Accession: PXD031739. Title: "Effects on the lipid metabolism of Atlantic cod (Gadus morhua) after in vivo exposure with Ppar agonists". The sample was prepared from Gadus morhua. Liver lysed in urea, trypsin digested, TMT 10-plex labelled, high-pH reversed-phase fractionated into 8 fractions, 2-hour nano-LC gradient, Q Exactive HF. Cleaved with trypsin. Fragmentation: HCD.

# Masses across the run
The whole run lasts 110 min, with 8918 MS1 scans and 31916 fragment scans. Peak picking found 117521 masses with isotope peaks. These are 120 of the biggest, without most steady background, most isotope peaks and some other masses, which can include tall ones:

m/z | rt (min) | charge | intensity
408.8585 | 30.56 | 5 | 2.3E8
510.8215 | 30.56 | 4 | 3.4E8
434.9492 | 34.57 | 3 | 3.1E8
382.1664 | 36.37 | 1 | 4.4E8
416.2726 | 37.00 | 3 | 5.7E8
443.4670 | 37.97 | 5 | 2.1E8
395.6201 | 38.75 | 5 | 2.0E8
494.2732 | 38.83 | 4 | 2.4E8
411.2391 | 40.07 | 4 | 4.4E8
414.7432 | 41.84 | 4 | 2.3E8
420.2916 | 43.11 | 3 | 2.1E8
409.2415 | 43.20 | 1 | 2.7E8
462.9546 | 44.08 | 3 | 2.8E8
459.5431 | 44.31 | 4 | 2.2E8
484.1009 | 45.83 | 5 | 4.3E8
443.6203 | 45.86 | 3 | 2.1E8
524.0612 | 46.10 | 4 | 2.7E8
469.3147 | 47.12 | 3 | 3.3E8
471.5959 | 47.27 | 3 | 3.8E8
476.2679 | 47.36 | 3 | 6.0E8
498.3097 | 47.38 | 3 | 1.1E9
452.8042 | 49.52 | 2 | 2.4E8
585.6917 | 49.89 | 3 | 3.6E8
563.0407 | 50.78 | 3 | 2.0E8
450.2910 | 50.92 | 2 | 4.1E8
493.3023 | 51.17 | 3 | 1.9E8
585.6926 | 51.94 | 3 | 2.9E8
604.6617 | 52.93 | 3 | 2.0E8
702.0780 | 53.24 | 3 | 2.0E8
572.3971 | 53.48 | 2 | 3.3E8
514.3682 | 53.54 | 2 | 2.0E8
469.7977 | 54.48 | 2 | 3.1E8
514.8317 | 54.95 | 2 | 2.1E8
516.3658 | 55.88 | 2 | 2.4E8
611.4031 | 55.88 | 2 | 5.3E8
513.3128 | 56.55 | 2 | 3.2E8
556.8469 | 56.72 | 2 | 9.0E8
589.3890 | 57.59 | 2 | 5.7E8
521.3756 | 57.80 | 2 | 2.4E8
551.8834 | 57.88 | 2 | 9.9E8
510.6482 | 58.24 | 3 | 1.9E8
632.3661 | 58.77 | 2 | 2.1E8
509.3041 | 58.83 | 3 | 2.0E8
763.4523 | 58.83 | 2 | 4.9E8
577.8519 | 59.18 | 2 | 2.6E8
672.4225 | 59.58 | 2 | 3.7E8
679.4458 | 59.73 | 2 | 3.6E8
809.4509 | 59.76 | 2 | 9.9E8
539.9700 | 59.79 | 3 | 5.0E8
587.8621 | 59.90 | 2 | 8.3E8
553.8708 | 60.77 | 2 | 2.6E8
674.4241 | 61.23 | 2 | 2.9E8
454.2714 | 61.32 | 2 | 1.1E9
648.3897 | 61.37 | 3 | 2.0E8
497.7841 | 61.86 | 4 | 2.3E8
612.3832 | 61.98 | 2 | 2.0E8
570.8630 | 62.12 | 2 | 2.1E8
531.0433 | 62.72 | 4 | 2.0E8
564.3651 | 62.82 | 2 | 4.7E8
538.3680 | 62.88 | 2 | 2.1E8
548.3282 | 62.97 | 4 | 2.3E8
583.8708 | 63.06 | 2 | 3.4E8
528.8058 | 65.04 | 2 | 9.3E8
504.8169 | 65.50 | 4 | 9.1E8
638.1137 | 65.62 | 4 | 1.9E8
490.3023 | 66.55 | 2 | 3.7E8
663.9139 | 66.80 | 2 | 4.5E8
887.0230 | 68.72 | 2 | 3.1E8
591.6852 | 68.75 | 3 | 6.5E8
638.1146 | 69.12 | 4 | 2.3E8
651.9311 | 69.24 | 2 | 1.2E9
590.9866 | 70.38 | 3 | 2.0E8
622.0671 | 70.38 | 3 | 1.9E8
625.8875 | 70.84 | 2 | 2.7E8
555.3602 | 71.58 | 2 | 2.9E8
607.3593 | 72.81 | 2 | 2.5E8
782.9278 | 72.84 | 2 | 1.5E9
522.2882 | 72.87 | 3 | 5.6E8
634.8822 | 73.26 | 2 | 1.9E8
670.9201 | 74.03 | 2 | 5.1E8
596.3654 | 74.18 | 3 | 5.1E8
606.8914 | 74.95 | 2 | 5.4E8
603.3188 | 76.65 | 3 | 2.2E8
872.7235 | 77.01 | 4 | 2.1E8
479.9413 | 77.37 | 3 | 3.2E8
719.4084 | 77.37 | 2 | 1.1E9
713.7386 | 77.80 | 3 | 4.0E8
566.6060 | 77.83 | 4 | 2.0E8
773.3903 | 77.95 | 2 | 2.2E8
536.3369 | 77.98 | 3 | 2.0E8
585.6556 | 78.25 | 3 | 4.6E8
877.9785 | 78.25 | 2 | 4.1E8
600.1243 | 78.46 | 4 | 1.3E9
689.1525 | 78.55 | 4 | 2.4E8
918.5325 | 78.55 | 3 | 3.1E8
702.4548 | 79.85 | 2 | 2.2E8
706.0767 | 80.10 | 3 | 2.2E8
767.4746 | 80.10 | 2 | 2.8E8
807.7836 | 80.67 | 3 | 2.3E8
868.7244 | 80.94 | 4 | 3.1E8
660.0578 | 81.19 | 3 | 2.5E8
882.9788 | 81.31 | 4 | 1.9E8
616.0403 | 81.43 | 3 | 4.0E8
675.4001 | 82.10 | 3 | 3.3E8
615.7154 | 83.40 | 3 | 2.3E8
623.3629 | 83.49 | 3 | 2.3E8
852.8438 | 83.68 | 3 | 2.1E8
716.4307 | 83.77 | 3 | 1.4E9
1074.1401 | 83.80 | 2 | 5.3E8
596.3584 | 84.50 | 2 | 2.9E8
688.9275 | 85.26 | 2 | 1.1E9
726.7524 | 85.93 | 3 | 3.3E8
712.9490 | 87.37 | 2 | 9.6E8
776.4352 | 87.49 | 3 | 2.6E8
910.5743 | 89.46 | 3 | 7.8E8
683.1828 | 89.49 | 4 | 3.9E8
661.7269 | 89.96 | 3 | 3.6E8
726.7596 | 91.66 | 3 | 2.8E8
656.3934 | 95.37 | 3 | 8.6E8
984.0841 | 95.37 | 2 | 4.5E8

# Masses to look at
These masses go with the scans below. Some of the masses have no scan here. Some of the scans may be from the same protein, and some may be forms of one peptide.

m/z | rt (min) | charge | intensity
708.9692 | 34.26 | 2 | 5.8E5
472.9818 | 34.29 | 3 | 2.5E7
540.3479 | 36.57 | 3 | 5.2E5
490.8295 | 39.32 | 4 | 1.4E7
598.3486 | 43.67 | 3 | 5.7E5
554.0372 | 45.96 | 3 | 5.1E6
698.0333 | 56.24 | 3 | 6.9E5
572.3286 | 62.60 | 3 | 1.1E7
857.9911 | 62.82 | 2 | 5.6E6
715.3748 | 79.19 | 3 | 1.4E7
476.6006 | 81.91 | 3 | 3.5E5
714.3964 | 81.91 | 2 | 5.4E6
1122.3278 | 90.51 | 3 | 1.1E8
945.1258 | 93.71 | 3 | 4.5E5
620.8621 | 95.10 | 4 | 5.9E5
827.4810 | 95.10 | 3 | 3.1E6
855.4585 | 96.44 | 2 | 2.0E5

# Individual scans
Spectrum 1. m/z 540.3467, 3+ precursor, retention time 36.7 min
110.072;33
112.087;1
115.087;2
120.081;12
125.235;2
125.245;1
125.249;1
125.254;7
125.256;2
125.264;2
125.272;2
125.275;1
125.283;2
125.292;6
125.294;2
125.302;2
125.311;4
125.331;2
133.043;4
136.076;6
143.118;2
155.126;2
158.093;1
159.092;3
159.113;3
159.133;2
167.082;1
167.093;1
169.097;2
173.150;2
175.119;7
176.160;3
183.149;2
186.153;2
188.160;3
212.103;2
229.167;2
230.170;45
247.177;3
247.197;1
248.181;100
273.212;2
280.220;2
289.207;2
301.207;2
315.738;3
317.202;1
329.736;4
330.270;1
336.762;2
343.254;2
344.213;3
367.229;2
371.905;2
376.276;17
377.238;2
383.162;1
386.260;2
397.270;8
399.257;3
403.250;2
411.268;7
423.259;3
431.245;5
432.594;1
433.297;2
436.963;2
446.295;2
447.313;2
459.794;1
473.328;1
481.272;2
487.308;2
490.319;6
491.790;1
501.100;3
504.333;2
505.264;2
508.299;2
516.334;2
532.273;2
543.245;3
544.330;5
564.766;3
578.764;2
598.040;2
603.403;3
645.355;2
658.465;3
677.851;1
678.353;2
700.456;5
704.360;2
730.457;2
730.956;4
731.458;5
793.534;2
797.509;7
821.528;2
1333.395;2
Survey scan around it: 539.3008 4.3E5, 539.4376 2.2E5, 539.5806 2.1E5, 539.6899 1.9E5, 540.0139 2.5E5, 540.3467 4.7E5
Peak labels:
- y1, 376.28
- y2, 490.32
- y3, 603.40
- y4, 700.46
- y5, 797.51
- y5^2, 399.26
- b1, 301.21
- b2, 658.47
- b2^2, 329.74
- b3, 821.53
- b3^2, 411.27
- b4^2, 459.79
- a1, 273.21
- a3, 793.53
- imm. Y, 136.08
- intact tag, 230.17
What it could be:
#1 [+229.1629]-AK[+229.1629]YPPINK[+229.1629] as its M+1 isotope: high

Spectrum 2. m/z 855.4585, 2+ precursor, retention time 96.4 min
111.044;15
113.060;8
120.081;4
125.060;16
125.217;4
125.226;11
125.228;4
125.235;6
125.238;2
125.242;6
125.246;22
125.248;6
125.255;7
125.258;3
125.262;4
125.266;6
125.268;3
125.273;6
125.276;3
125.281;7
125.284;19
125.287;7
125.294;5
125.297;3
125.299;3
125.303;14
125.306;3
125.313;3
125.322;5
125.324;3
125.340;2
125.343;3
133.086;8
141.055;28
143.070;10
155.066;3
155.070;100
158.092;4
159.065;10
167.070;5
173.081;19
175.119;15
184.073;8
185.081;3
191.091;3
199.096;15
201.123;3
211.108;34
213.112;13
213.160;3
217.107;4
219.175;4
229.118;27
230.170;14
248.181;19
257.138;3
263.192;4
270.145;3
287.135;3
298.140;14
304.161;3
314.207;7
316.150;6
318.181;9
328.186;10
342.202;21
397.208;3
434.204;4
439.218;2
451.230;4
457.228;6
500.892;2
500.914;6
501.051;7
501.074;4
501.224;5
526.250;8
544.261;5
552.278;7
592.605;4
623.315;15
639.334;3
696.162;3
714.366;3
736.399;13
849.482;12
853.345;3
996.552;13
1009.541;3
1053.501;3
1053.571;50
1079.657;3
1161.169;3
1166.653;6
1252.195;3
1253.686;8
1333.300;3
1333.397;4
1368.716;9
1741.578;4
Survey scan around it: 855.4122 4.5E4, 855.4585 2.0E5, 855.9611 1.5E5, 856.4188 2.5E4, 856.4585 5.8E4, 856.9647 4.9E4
Peak labels:
- y1, 175.12
- y2, 304.16
- y3, 451.23
- y4, 552.28
- y5, 623.32
- y6, 736.40
- y7, 849.48
- y8, 996.55
- y9, 1053.57
- y10, 1166.65
- y11, 1253.69
- y12, 1368.72
- b2, 229.12
- b3, 342.20
- b4, 457.23
- b5, 544.26
- b7, 714.37
- y1-NH3, 158.09
- y2-NH3, 287.14
- y3-NH3, 434.20
- b2-H2O, 211.11
- b4-H2O, 439.22
- b5-H2O, 526.25
- b6-H2O, 639.33
- a2, 201.12
- a3, 314.21
- int LDS-H2O, 298.14
- int LDS, 316.15
- int IGF, 318.18
- int VLD, 328.19
- imm. F, 120.08
What it could be:
#1 [+42.0106]-SVLDSIGFLIATFER: high

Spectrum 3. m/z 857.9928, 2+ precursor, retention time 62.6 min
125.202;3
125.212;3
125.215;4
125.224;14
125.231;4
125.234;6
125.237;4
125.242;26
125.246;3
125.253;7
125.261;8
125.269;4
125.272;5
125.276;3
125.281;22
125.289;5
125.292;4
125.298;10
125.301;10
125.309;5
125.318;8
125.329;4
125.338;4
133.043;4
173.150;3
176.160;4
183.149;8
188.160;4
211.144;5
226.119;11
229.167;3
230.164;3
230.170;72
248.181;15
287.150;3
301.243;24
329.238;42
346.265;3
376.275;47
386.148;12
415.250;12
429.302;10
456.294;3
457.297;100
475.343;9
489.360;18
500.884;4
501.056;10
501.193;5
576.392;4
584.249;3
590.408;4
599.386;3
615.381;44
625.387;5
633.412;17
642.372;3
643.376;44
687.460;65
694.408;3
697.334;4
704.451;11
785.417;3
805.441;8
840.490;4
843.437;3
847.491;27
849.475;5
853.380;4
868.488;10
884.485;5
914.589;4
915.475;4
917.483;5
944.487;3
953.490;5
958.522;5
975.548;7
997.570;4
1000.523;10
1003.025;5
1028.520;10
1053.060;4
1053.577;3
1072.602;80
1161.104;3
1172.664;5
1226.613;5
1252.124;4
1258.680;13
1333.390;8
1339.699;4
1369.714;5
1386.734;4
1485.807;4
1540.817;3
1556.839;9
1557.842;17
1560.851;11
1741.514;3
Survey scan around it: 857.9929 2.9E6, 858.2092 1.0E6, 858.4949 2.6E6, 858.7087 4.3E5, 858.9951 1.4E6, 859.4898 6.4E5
Peak labels:
- y1, 376.28
- y2, 489.36
- y3, 590.41
- y4, 687.46
- y5, 847.49
- y6, 975.55
- y7, 1072.60
- y8, 1258.68
- y9, 1386.73
- b1, 329.24
- b2, 457.30
- b3, 643.38
- b5, 868.49
- b6, 1028.52
- b8, 1226.61
- b9, 1339.70
- y6-NH3, 958.52
- y9-NH3, 1369.71
- a1, 301.24
- a2, 429.30
- a3, 615.38
- a5, 840.49
- a6, 1000.52
- parent-NH3^2, 849.48
- int PQ, 226.12
- int PQC[+57.0215], 386.15
- int PQC[+57.0215]PT, 584.25
- int PQC[+57.0215]PTL, 697.33
- imm. C(cam), 133.04
- intact tag, 230.17
What it could be:
#1 [+229.1629]-VQWPQC[+57.0215]PTLK[+229.1629]: high

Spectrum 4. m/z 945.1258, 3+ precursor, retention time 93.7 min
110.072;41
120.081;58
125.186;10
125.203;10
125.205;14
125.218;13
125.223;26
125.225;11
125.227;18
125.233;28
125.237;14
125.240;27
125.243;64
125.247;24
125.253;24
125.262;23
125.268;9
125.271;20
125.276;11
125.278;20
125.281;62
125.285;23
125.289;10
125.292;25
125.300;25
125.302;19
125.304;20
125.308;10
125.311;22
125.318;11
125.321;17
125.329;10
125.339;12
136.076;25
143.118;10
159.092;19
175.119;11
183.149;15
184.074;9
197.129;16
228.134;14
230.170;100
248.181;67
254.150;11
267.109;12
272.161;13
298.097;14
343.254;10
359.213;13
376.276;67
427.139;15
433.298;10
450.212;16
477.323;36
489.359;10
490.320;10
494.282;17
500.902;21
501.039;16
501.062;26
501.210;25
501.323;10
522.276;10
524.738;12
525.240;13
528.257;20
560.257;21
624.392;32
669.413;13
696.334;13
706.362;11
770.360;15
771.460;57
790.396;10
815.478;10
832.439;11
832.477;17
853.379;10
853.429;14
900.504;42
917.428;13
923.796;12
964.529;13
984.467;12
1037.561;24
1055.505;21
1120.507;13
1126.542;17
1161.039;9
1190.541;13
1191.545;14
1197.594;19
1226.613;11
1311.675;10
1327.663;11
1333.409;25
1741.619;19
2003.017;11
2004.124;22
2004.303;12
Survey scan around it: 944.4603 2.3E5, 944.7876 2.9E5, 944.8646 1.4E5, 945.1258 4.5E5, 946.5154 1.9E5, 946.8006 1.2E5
Peak labels:
- y1, 376.28
- y2, 477.32
- y3, 624.39
- y4, 771.46
- y5, 900.50
- y6, 1037.56
- y7, 1197.59
- b1, 359.21
- b2, 522.28
- b4, 770.36
- b5, 917.43
- b8, 1190.54
- b4-CH4SO, 706.36
- b5-CH4SO, 853.43
- b6-CH4SO, 984.47
- b7-CH4SO, 1055.51
- b8-CH4SO, 1126.54
- a2, 494.28
- int AVT-H2O, 254.15
- int AVT, 272.16
- int C[+57.0215]HE, 427.14
- imm. H, 110.07
- imm. F, 120.08
- imm. Y, 136.08
- intact tag, 230.17
- b8 isotope, 1191.55
What it could be:
#1 [+229.1629]-EYM[+15.9949]TFMAAVTMIC[+57.0215]HEFFTK[+229.1629] as its M+2 isotope: high

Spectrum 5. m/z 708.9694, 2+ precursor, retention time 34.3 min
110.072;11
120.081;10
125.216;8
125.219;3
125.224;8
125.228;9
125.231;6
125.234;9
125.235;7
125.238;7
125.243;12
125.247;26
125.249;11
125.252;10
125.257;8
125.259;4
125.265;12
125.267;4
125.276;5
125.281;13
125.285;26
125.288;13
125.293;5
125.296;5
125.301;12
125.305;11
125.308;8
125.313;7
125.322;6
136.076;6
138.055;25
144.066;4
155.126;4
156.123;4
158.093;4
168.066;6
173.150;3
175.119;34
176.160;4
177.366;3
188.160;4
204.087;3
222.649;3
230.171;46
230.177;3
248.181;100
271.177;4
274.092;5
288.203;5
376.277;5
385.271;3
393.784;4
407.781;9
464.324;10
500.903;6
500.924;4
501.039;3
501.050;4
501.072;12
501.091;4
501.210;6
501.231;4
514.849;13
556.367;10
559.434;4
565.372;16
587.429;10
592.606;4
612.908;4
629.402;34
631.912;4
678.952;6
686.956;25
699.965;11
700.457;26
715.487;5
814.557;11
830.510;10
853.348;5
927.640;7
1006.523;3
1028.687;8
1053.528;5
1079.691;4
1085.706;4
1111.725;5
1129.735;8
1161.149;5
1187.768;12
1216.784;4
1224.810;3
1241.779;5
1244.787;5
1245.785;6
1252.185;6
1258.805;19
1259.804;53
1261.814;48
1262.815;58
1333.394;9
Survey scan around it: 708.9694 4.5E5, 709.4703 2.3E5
Peak labels:
- y1, 175.12
- y2, 288.20
- y8, 830.51
- b1, 587.43
- b3, 715.49
- b4, 814.56
- b4^2, 407.78
- b5, 927.64
- b5^2, 464.32
- b6, 1028.69
- b6^2, 514.85
- b7, 1129.74
- b7^2, 565.37
- y1-NH3, 158.09
- y2-NH3, 271.18
- b7-H2O, 1111.73
- b7-H2O^2, 556.37
- b8-H2O, 1224.81
- b8-H2O^2, 612.91
- a1, 559.43
- parent-H2O^2, 699.97
- parent-NH3^2, 700.46
- intact tag, 230.17
What it could be:
#1 [+229.1629]-K[+229.1629]GAVITTIR: high

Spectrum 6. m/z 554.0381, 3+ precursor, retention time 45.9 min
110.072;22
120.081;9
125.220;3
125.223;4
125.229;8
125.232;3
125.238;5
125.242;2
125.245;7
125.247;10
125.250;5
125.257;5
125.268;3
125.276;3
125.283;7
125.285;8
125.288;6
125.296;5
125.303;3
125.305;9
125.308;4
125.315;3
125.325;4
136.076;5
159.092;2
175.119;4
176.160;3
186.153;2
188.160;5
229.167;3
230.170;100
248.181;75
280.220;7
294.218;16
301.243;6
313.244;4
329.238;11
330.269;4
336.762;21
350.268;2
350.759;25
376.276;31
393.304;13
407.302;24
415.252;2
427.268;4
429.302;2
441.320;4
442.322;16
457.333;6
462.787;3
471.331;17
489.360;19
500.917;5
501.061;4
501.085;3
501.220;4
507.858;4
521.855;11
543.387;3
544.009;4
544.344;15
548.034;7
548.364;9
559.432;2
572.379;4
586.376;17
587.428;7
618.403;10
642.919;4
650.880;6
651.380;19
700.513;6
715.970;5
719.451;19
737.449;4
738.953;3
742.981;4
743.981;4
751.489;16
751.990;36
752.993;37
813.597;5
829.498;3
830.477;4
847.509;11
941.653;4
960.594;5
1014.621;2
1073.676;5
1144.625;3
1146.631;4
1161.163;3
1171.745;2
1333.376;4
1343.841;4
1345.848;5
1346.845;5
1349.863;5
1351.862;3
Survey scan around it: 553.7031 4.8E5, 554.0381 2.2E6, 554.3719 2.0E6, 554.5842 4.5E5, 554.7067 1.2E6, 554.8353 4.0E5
Peak labels:
- y1, 376.28
- y2, 489.36
- y3, 618.40
- y4, 719.45
- y5, 847.51
- y6, 960.59
- y7, 1073.68
- b1, 587.43
- b1^2, 294.22
- b2, 700.51
- b2^2, 350.76
- b3, 813.60
- b3^2, 407.30
- b4, 941.65
- b4^2, 471.33
- b5^2, 521.86
- b6, 1171.75
- b6^2, 586.38
- b7^2, 642.92
- y5-H2O, 829.50
- y5-NH3, 830.48
- y5-H2O^2, 415.25
- a1, 559.43
- parent-H2O^3, 548.03
- parent-NH3^3, 548.36
- intact tag, 230.17
What it could be:
#1 [+229.1629]-K[+229.1629]LIQTELK[+229.1629]: high

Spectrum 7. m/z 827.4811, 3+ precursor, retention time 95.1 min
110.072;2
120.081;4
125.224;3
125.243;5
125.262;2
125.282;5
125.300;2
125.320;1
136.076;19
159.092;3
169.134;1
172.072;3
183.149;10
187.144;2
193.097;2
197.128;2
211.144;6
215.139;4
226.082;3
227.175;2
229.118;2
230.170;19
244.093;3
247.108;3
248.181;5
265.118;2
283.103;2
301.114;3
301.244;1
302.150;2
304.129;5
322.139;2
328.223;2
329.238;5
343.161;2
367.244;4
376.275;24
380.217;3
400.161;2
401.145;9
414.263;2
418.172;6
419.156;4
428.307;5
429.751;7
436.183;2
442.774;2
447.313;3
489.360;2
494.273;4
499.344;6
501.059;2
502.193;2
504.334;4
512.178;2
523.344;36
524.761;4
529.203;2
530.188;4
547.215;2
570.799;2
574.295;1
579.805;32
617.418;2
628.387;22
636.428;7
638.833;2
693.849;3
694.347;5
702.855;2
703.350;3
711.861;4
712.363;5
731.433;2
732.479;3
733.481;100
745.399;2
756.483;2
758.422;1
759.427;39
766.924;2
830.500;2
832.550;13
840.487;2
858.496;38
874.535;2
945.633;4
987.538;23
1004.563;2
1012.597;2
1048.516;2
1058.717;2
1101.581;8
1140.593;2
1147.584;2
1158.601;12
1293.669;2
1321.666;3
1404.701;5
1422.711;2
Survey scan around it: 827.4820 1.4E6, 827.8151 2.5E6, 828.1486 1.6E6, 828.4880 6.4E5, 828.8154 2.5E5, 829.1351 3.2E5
Peak labels:
- y1, 376.28
- y2, 523.34
- y3, 636.43
- y4, 733.48
- y4^2, 367.24
- y5, 832.55
- y6, 945.63
- y7, 1058.72
- b1, 329.24
- b2, 428.31
- b3, 499.34
- b4, 628.39
- b5, 759.43
- b6, 858.50
- b7, 987.54
- b8, 1101.58
- b9, 1158.60
- b10, 1321.67
- b11, 1422.71
- b6-H2O, 840.49
- b9-H2O, 1140.59
- b11-H2O, 1404.70
- a1, 301.24
- a5, 731.43
- a6, 830.50
- a10, 1293.67
- int VP-CO, 169.13
- int NG, 172.07
- int PI-CO, 183.15
- int TL-CO, 187.14
- int VP, 197.13
- int PI, 211.14
- int TL, 215.14
- int EN-H2O, 226.08
- int LL, 227.18
- int VE, 229.12
- int EN, 244.09
- int YT-H2O, 247.11
- int YT, 265.12
- int ENG-H2O, 283.10
- int ENG, 301.11
- int GYT-H2O, 304.13
- int GYT, 322.14
- int TLL, 328.22
- int VEN, 343.16
- int NGYT, 436.18
- imm. F, 120.08
- imm. Y, 136.08
- intact tag, 230.17
What it could be:
#1 [+229.1629]-VVAEMVENGYTLLVPIFK[+229.1629]: high

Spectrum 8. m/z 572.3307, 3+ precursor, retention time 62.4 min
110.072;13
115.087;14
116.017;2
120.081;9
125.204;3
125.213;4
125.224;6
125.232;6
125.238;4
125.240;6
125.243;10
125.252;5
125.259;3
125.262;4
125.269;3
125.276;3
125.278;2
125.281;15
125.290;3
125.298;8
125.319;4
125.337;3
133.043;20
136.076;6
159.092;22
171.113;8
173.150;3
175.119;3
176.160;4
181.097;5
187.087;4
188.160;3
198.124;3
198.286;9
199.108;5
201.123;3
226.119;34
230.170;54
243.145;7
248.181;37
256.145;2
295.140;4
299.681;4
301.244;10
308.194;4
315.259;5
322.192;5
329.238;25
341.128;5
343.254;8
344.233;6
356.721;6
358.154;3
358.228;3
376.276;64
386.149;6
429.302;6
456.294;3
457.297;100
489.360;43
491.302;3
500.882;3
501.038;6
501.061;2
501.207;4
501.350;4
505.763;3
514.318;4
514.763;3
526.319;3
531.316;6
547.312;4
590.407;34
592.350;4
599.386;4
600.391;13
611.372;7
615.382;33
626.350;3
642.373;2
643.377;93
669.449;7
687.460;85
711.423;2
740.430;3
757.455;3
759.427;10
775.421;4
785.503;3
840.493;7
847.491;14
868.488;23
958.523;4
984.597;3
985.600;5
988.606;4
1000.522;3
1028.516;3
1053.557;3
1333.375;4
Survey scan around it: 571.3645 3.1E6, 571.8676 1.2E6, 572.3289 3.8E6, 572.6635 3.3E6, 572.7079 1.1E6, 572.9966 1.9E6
The same neutral mass as scan 3, in a different charge state and at about the same time. Recurring here: scan 3's b3, b5, b6, y1, y2, y3, y4 and y5.
Peak labels:
- y1, 376.28
- y2, 489.36
- y3, 590.41
- y4, 687.46
- y4^2, 344.23
- y5, 847.49
- b1, 329.24
- b2, 457.30
- b3, 643.38
- b4, 740.43
- b5, 868.49
- b6, 1028.52
- y4-H2O, 669.45
- y6-NH3, 958.52
- b3-NH3, 626.35
- a1, 301.24
- a2, 429.30
- a3, 615.38
- a5, 840.49
- a6, 1000.52
- int PT-CO, 171.11
- int PT-H2O, 181.10
- int PQ-CO, 198.12
- int PT, 199.11
- int PQ, 226.12
- int PQC[+57.0215], 386.15
- imm. C(cam), 133.04
- imm. W, 159.09
- intact tag, 230.17
What it could be:
#1 [+229.1629]-VQWPQC[+57.0215]PTLK[+229.1629]: high

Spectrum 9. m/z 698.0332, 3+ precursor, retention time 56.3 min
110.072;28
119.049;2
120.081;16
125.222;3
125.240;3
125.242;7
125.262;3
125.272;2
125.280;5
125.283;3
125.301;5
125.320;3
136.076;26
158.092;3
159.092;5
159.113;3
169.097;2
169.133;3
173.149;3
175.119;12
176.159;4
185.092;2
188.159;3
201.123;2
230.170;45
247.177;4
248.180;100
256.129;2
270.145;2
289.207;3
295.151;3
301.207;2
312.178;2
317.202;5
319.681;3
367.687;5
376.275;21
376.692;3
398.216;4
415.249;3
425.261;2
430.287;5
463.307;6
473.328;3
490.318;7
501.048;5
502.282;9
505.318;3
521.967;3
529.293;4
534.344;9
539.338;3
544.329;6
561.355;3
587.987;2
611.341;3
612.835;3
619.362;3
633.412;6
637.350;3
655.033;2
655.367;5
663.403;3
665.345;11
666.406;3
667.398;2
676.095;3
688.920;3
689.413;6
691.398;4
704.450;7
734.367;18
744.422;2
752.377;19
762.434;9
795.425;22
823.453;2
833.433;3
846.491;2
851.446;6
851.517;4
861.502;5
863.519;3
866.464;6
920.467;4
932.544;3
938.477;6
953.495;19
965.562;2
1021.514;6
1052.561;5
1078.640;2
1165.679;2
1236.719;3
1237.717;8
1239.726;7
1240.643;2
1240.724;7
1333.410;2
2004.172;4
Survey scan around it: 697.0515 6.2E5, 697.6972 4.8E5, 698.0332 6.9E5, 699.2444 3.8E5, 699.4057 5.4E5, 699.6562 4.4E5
Peak labels:
- y1, 175.12
- y2, 312.18
- y3, 425.26
- y4, 611.34
- y6, 795.43
- y6^2, 398.22
- y7, 866.46
- y8, 953.50
- y9, 1052.56
- y11, 1240.64
- b1, 301.21
- b2, 415.25
- b3, 502.28
- b4, 665.35
- b5, 752.38
- b6, 851.45
- b7, 938.48
- y1-NH3, 158.09
- y2-NH3, 295.15
- b5-H2O, 734.37
- b6-H2O, 833.43
- b7-H2O, 920.47
- b8-H2O, 1021.51
- a4, 637.35
- a6, 823.45
- int SAP, 256.13
- imm. H, 110.07
- imm. Y, 136.08
- imm. W, 159.09
- intact tag, 230.17
What it could be:
#1 [+229.1629]-ANSYSVSTVSAPSWLHR as its M+1 isotope: high

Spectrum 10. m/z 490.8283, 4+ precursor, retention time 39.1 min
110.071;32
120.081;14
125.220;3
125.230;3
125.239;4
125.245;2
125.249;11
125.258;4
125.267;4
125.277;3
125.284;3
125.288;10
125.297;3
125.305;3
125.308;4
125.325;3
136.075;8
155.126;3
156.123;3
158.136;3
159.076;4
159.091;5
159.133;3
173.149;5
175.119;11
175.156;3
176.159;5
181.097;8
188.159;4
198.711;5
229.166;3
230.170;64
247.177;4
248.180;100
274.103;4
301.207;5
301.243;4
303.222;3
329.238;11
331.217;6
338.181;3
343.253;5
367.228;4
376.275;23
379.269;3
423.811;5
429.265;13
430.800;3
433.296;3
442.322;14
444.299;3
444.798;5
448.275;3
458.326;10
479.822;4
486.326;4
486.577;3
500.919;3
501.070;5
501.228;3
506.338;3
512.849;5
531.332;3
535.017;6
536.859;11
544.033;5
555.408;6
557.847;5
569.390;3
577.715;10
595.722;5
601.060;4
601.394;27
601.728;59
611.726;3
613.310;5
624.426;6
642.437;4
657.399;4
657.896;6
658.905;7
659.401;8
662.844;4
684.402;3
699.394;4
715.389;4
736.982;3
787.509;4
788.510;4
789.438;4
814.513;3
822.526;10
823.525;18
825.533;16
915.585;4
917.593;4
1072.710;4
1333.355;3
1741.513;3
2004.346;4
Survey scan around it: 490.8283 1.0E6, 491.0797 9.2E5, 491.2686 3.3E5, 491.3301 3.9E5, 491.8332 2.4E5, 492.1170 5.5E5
Peak labels:
- y1, 376.28
- y3^2, 423.81
- y5, 1072.71
- y5^2, 536.86
- y7^3, 506.34
- y8^3, 544.03
- b1, 331.22
- b2, 444.30
- b3, 531.33
- b4^2, 444.80
- b6^2, 557.85
- y4-NH3^2, 479.82
- a1, 303.22
- parent-H2O^4, 486.33
- parent-NH3^4, 486.58
- intact tag, 230.17
What it could be:
#1 [+229.1629]-TLSK[+229.1629]PELK[+229.1629]K[+229.1629]: low

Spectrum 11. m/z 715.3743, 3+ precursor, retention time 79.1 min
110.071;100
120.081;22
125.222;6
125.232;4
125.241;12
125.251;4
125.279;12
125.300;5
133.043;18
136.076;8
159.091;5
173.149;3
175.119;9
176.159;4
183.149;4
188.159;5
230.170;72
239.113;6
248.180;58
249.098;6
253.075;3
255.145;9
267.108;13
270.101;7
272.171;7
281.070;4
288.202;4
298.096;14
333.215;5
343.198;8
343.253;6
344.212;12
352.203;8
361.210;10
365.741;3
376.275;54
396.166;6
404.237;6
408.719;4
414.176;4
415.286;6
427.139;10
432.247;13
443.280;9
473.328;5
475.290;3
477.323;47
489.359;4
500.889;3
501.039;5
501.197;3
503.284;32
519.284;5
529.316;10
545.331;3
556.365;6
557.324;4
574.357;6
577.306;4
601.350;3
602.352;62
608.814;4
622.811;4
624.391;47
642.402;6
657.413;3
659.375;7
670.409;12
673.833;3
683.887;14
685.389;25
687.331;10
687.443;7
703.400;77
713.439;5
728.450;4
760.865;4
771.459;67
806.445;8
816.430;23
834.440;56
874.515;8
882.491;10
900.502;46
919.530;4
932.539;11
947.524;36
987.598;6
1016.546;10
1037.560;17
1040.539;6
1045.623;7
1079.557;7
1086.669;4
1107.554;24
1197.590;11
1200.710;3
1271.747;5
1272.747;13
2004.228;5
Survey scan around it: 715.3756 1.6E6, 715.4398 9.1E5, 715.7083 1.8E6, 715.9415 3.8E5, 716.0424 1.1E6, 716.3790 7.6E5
Peak labels:
- y1, 376.28
- y2, 477.32
- y3, 624.39
- y4, 771.46
- y5, 900.50
- y6, 1037.56
- y6^2, 519.28
- y7, 1197.59
- b1, 361.21
- b2, 432.25
- b3, 503.28
- b4, 602.35
- b5, 703.40
- b6, 834.44
- b7, 947.52
- b8, 1107.55
- b9^2, 622.81
- b10^2, 687.33
- b11^2, 760.87
- y5-H2O, 882.49
- b5-H2O, 685.39
- b6-H2O, 816.43
- a1, 333.22
- a3, 475.29
- a4, 574.36
- a6, 806.45
- a7, 919.53
- a8, 1079.56
- int HE-CO, 239.11
- int HE-H2O, 249.10
- int HE, 267.11
- int C[+57.0215]H-CO, 270.10
- int C[+57.0215]H, 298.10
- int AAVT, 343.20
- int HEF-H2O, 396.17
- int HEF, 414.18
- int C[+57.0215]HE, 427.14
- imm. H, 110.07
- imm. F, 120.08
- imm. C(cam), 133.04
- intact tag, 230.17
What it could be:
#1 [+229.1629]-MAAVTMIC[+57.0215]HEFFTK[+229.1629]: high

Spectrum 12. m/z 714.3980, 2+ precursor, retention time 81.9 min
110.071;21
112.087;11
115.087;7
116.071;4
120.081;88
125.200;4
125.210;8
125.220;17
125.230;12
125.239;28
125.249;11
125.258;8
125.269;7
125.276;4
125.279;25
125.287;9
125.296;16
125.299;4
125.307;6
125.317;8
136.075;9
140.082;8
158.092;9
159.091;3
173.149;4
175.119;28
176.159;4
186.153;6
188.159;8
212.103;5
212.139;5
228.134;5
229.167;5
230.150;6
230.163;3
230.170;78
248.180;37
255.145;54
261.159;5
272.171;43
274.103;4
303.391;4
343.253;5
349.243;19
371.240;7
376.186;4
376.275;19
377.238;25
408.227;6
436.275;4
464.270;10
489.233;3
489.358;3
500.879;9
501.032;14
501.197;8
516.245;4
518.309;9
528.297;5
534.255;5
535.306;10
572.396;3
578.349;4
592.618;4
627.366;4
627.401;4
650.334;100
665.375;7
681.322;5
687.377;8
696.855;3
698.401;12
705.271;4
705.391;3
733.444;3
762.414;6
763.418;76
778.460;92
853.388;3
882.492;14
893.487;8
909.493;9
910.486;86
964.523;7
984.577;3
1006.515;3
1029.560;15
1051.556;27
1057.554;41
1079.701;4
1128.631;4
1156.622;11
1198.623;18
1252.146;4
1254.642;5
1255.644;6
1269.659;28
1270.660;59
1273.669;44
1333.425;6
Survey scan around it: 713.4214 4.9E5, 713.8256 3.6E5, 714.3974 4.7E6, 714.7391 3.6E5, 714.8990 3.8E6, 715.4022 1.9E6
Peak labels:
- y1, 175.12
- y2, 272.17
- y3, 371.24
- y4, 518.31
- y5, 665.38
- y6, 778.46
- y7, 893.49
- y8, 964.52
- y9, 1051.56
- b1, 377.24
- b2, 464.27
- b3, 535.31
- b4, 650.33
- b5, 763.42
- b6, 910.49
- b7, 1057.55
- b8, 1156.62
- y1-NH3, 158.09
- y2-NH3, 255.15
- a1, 349.24
- a2, 436.28
- a6, 882.49
- a7, 1029.56
- a8, 1128.63
- parent-H2O^2, 705.39
- int LF, 261.16
- int SAD, 274.10
- int DLF, 376.19
- int LFF, 408.23
- imm. R-NH3, 112.09
- imm. F, 120.08
- intact tag, 230.17
What it could be:
#1 [+229.1629]-FSADLFFVPR: high

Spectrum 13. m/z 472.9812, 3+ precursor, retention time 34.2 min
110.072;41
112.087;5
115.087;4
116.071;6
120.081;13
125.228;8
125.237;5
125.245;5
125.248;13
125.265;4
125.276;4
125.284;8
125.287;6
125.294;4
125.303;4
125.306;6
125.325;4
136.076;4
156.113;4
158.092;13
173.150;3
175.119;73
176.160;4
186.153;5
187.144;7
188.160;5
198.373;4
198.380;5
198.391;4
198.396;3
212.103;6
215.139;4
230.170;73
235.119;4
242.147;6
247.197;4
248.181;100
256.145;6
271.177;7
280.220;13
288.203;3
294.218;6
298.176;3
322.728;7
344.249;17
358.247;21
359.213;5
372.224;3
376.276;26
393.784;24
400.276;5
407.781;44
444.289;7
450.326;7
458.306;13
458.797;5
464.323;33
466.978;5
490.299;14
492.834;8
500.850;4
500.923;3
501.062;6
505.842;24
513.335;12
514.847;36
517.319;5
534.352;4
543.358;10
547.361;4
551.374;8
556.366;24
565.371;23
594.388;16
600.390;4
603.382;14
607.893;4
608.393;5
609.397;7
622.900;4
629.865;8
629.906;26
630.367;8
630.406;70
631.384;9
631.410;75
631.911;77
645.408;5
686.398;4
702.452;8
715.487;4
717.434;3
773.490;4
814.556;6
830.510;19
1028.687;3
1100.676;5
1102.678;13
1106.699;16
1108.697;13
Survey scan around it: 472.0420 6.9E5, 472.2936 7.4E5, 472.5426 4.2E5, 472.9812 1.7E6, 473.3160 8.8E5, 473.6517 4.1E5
The same neutral mass as scan 5, at another charge and at about the same time. Shared peaks include that scan's b4^2, b5^2, b6, b6^2, b7^2, y1, y2 and y8.
Peak labels:
- y1, 175.12
- y2, 288.20
- y4, 490.30
- y5, 603.38
- y6, 702.45
- y7, 773.49
- y8, 830.51
- b1^2, 294.22
- b2^2, 322.73
- b3, 715.49
- b3^2, 358.25
- b4, 814.56
- b4^2, 407.78
- b5^2, 464.32
- b6, 1028.69
- b6^2, 514.85
- b7^2, 565.37
- y1-NH3, 158.09
- y2-NH3, 271.18
- y3-NH3, 372.22
- b6-H2O^2, 505.84
- b7-H2O^2, 556.37
- parent-H2O^3, 466.98
- imm. R-NH3, 112.09
- intact tag, 230.17
What it could be:
#1 [+229.1629]-K[+229.1629]GAVITTIR: high

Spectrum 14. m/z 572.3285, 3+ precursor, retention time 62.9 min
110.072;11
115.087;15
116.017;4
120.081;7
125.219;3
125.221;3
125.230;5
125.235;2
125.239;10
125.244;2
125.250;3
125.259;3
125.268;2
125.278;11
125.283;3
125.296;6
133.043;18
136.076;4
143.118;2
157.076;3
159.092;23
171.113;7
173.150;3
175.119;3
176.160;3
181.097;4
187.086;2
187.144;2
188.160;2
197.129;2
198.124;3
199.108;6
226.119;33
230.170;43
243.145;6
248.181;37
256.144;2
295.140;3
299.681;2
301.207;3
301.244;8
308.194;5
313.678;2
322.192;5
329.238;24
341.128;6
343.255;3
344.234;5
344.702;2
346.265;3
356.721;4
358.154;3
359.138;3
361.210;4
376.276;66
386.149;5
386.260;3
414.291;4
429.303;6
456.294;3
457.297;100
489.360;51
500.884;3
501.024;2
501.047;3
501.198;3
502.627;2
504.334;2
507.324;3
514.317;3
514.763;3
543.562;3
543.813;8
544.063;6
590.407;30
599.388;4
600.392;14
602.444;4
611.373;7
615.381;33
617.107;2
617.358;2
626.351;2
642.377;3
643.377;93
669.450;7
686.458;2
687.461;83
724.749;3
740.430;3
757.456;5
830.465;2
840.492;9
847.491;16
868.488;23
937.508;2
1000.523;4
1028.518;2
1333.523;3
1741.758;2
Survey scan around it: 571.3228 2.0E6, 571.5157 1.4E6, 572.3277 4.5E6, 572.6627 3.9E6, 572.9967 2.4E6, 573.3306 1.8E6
Same precursor as scan 8. Shared peaks include scan 8's b5, b6, y1, y2, y3, y4, y4^2 and y5.
Peak labels:
- y1, 376.28
- y2, 489.36
- y3, 590.41
- y4, 687.46
- y4^2, 344.23
- y5, 847.49
- b1, 329.24
- b2, 457.30
- b3, 643.38
- b4, 740.43
- b5, 868.49
- b6, 1028.52
- y4-H2O, 669.45
- y5-NH3, 830.47
- b3-NH3, 626.35
- a1, 301.24
- a2, 429.30
- a3, 615.38
- a5, 840.49
- a6, 1000.52
- int PT-CO, 171.11
- int PT-H2O, 181.10
- int PQ-CO, 198.12
- int PT, 199.11
- int PQ, 226.12
- int C[+57.0215]PT-H2O, 341.13
- int C[+57.0215]PT, 359.14
- int PQC[+57.0215], 386.15
- imm. C(cam), 133.04
- imm. W, 159.09
- intact tag, 230.17
What it could be:
#1 [+229.1629]-VQWPQC[+57.0215]PTLK[+229.1629]: high

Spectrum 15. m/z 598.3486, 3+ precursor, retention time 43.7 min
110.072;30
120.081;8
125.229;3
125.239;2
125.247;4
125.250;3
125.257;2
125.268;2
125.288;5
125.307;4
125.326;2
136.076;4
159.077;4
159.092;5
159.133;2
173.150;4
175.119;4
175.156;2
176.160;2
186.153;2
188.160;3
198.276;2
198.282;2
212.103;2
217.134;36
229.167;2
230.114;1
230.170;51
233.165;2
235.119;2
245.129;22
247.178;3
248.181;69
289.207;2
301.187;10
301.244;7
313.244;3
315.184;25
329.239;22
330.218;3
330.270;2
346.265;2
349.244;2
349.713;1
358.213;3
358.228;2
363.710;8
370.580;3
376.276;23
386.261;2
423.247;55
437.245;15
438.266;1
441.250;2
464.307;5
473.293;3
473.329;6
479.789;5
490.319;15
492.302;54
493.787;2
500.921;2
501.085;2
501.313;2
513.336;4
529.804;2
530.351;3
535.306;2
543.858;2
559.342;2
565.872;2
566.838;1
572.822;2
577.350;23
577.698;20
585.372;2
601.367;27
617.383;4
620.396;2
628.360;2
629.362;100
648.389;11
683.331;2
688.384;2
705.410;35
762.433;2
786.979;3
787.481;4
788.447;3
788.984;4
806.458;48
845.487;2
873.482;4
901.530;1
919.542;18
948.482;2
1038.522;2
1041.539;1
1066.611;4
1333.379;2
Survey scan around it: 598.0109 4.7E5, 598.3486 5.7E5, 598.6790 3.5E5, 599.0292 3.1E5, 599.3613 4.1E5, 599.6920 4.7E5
Peak labels:
- y1, 376.28
- y2, 490.32
- y3, 577.35
- y4, 648.39
- y5, 705.41
- y6, 806.46
- y7, 919.54
- y8, 1066.61
- b1, 329.24
- b2, 492.30
- b3, 629.36
- b3^2, 315.18
- b4^2, 363.71
- b5, 873.48
- b5^2, 437.25
- b6^2, 493.79
- b8^2, 572.82
- y2-NH3, 473.29
- y3-H2O, 559.34
- y5-NH3, 688.38
- y6-H2O, 788.45
- y7-H2O, 901.53
- b7-H2O^2, 535.31
- a1, 301.24
- a2, 464.31
- a3, 601.37
- a5, 845.49
- int TG, 159.08
- int TGA-H2O, 212.10
- int PF-CO, 217.13
- int TGA, 230.11
- int HP, 235.12
- int PF, 245.13
- int PFI, 358.21
- imm. H, 110.07
- imm. F, 120.08
- imm. Y, 136.08
- intact tag, 230.17
What it could be:
#1 [+229.1629]-VYHPFITGASNK[+229.1629] as its M+1 isotope: fairly high

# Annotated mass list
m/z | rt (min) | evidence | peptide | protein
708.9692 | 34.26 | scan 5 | [+229.1629]-K[+229.1629]GAVITTIR | Vigilin (A0A8C5AWS6)
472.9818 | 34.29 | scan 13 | [+229.1629]-K[+229.1629]GAVITTIR | Vigilin (A0A8C5AWS6)
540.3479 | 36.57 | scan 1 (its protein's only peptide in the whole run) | [+229.1629]-AK[+229.1629]YPPINK[+229.1629] as its M+1 isotope | zbtb8os (rests on one peptide)
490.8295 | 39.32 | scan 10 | [+229.1629]-TLSK[+229.1629]PELK[+229.1629]K[+229.1629] (uncertain) | Protein S100 (A0A8C4ZUG6), if the peptide is right
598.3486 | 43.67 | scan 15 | [+229.1629]-VYHPFITGASNK[+229.1629] as its M+1 isotope | Vigilin (A0A8C5AWS6)
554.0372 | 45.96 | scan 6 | [+229.1629]-K[+229.1629]LIQTELK[+229.1629] | Protein S100 (A0A8C4ZUG6)
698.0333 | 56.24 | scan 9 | [+229.1629]-ANSYSVSTVSAPSWLHR as its M+1 isotope | Vigilin (A0A8C5AWS6)
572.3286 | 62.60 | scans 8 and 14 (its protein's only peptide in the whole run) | [+229.1629]-VQWPQC[+57.0215]PTLK[+229.1629] | ctsba (rests on one peptide)
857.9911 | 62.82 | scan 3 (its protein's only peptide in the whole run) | [+229.1629]-VQWPQC[+57.0215]PTLK[+229.1629] | ctsba (rests on one peptide)
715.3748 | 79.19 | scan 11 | [+229.1629]-MAAVTMIC[+57.0215]HEFFTK[+229.1629] | Protein S100 (A0A8C4ZUG6)
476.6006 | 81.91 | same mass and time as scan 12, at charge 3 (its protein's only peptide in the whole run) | [+229.1629]-FSADLFFVPR | zbtb8os (rests on one peptide)
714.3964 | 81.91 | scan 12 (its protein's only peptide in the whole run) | [+229.1629]-FSADLFFVPR | zbtb8os (rests on one peptide)
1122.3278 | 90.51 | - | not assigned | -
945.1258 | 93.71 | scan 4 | [+229.1629]-EYM[+15.9949]TFMAAVTMIC[+57.0215]HEFFTK[+229.1629] as its M+2 isotope | Protein S100 (A0A8C4ZUG6)
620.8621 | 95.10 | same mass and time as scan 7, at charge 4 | [+229.1629]-VVAEMVENGYTLLVPIFK[+229.1629] | Vigilin (A0A8C5AWS6)
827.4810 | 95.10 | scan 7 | [+229.1629]-VVAEMVENGYTLLVPIFK[+229.1629] | Vigilin (A0A8C5AWS6)
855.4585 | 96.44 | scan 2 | [+42.0106]-SVLDSIGFLIATFER | Protein S100 (A0A8C4ZUG6)

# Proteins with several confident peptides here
- Scans 1 and 12: 2 peptides of Protein archease (zbtb8os, A0A8C4ZDF3). These scans cover residues 17-24 and 95-104 of its 162 residues.
- Scans 2, 4, 6 and 11: 4 peptides of Protein S100 (LOC115535334, A0A8C4ZUG6). These scans cover residues 2-16, 34-41 and 71-89 of its 90 residues. Scan 10 may belong here too.
- Scans 5, 7, 9, 13 and 15: 4 peptides of Vigilin (A0A8C5AWS6). These scans cover residues 250-261, 379-395, 591-608 and 1090-1098 of its 1277 residues.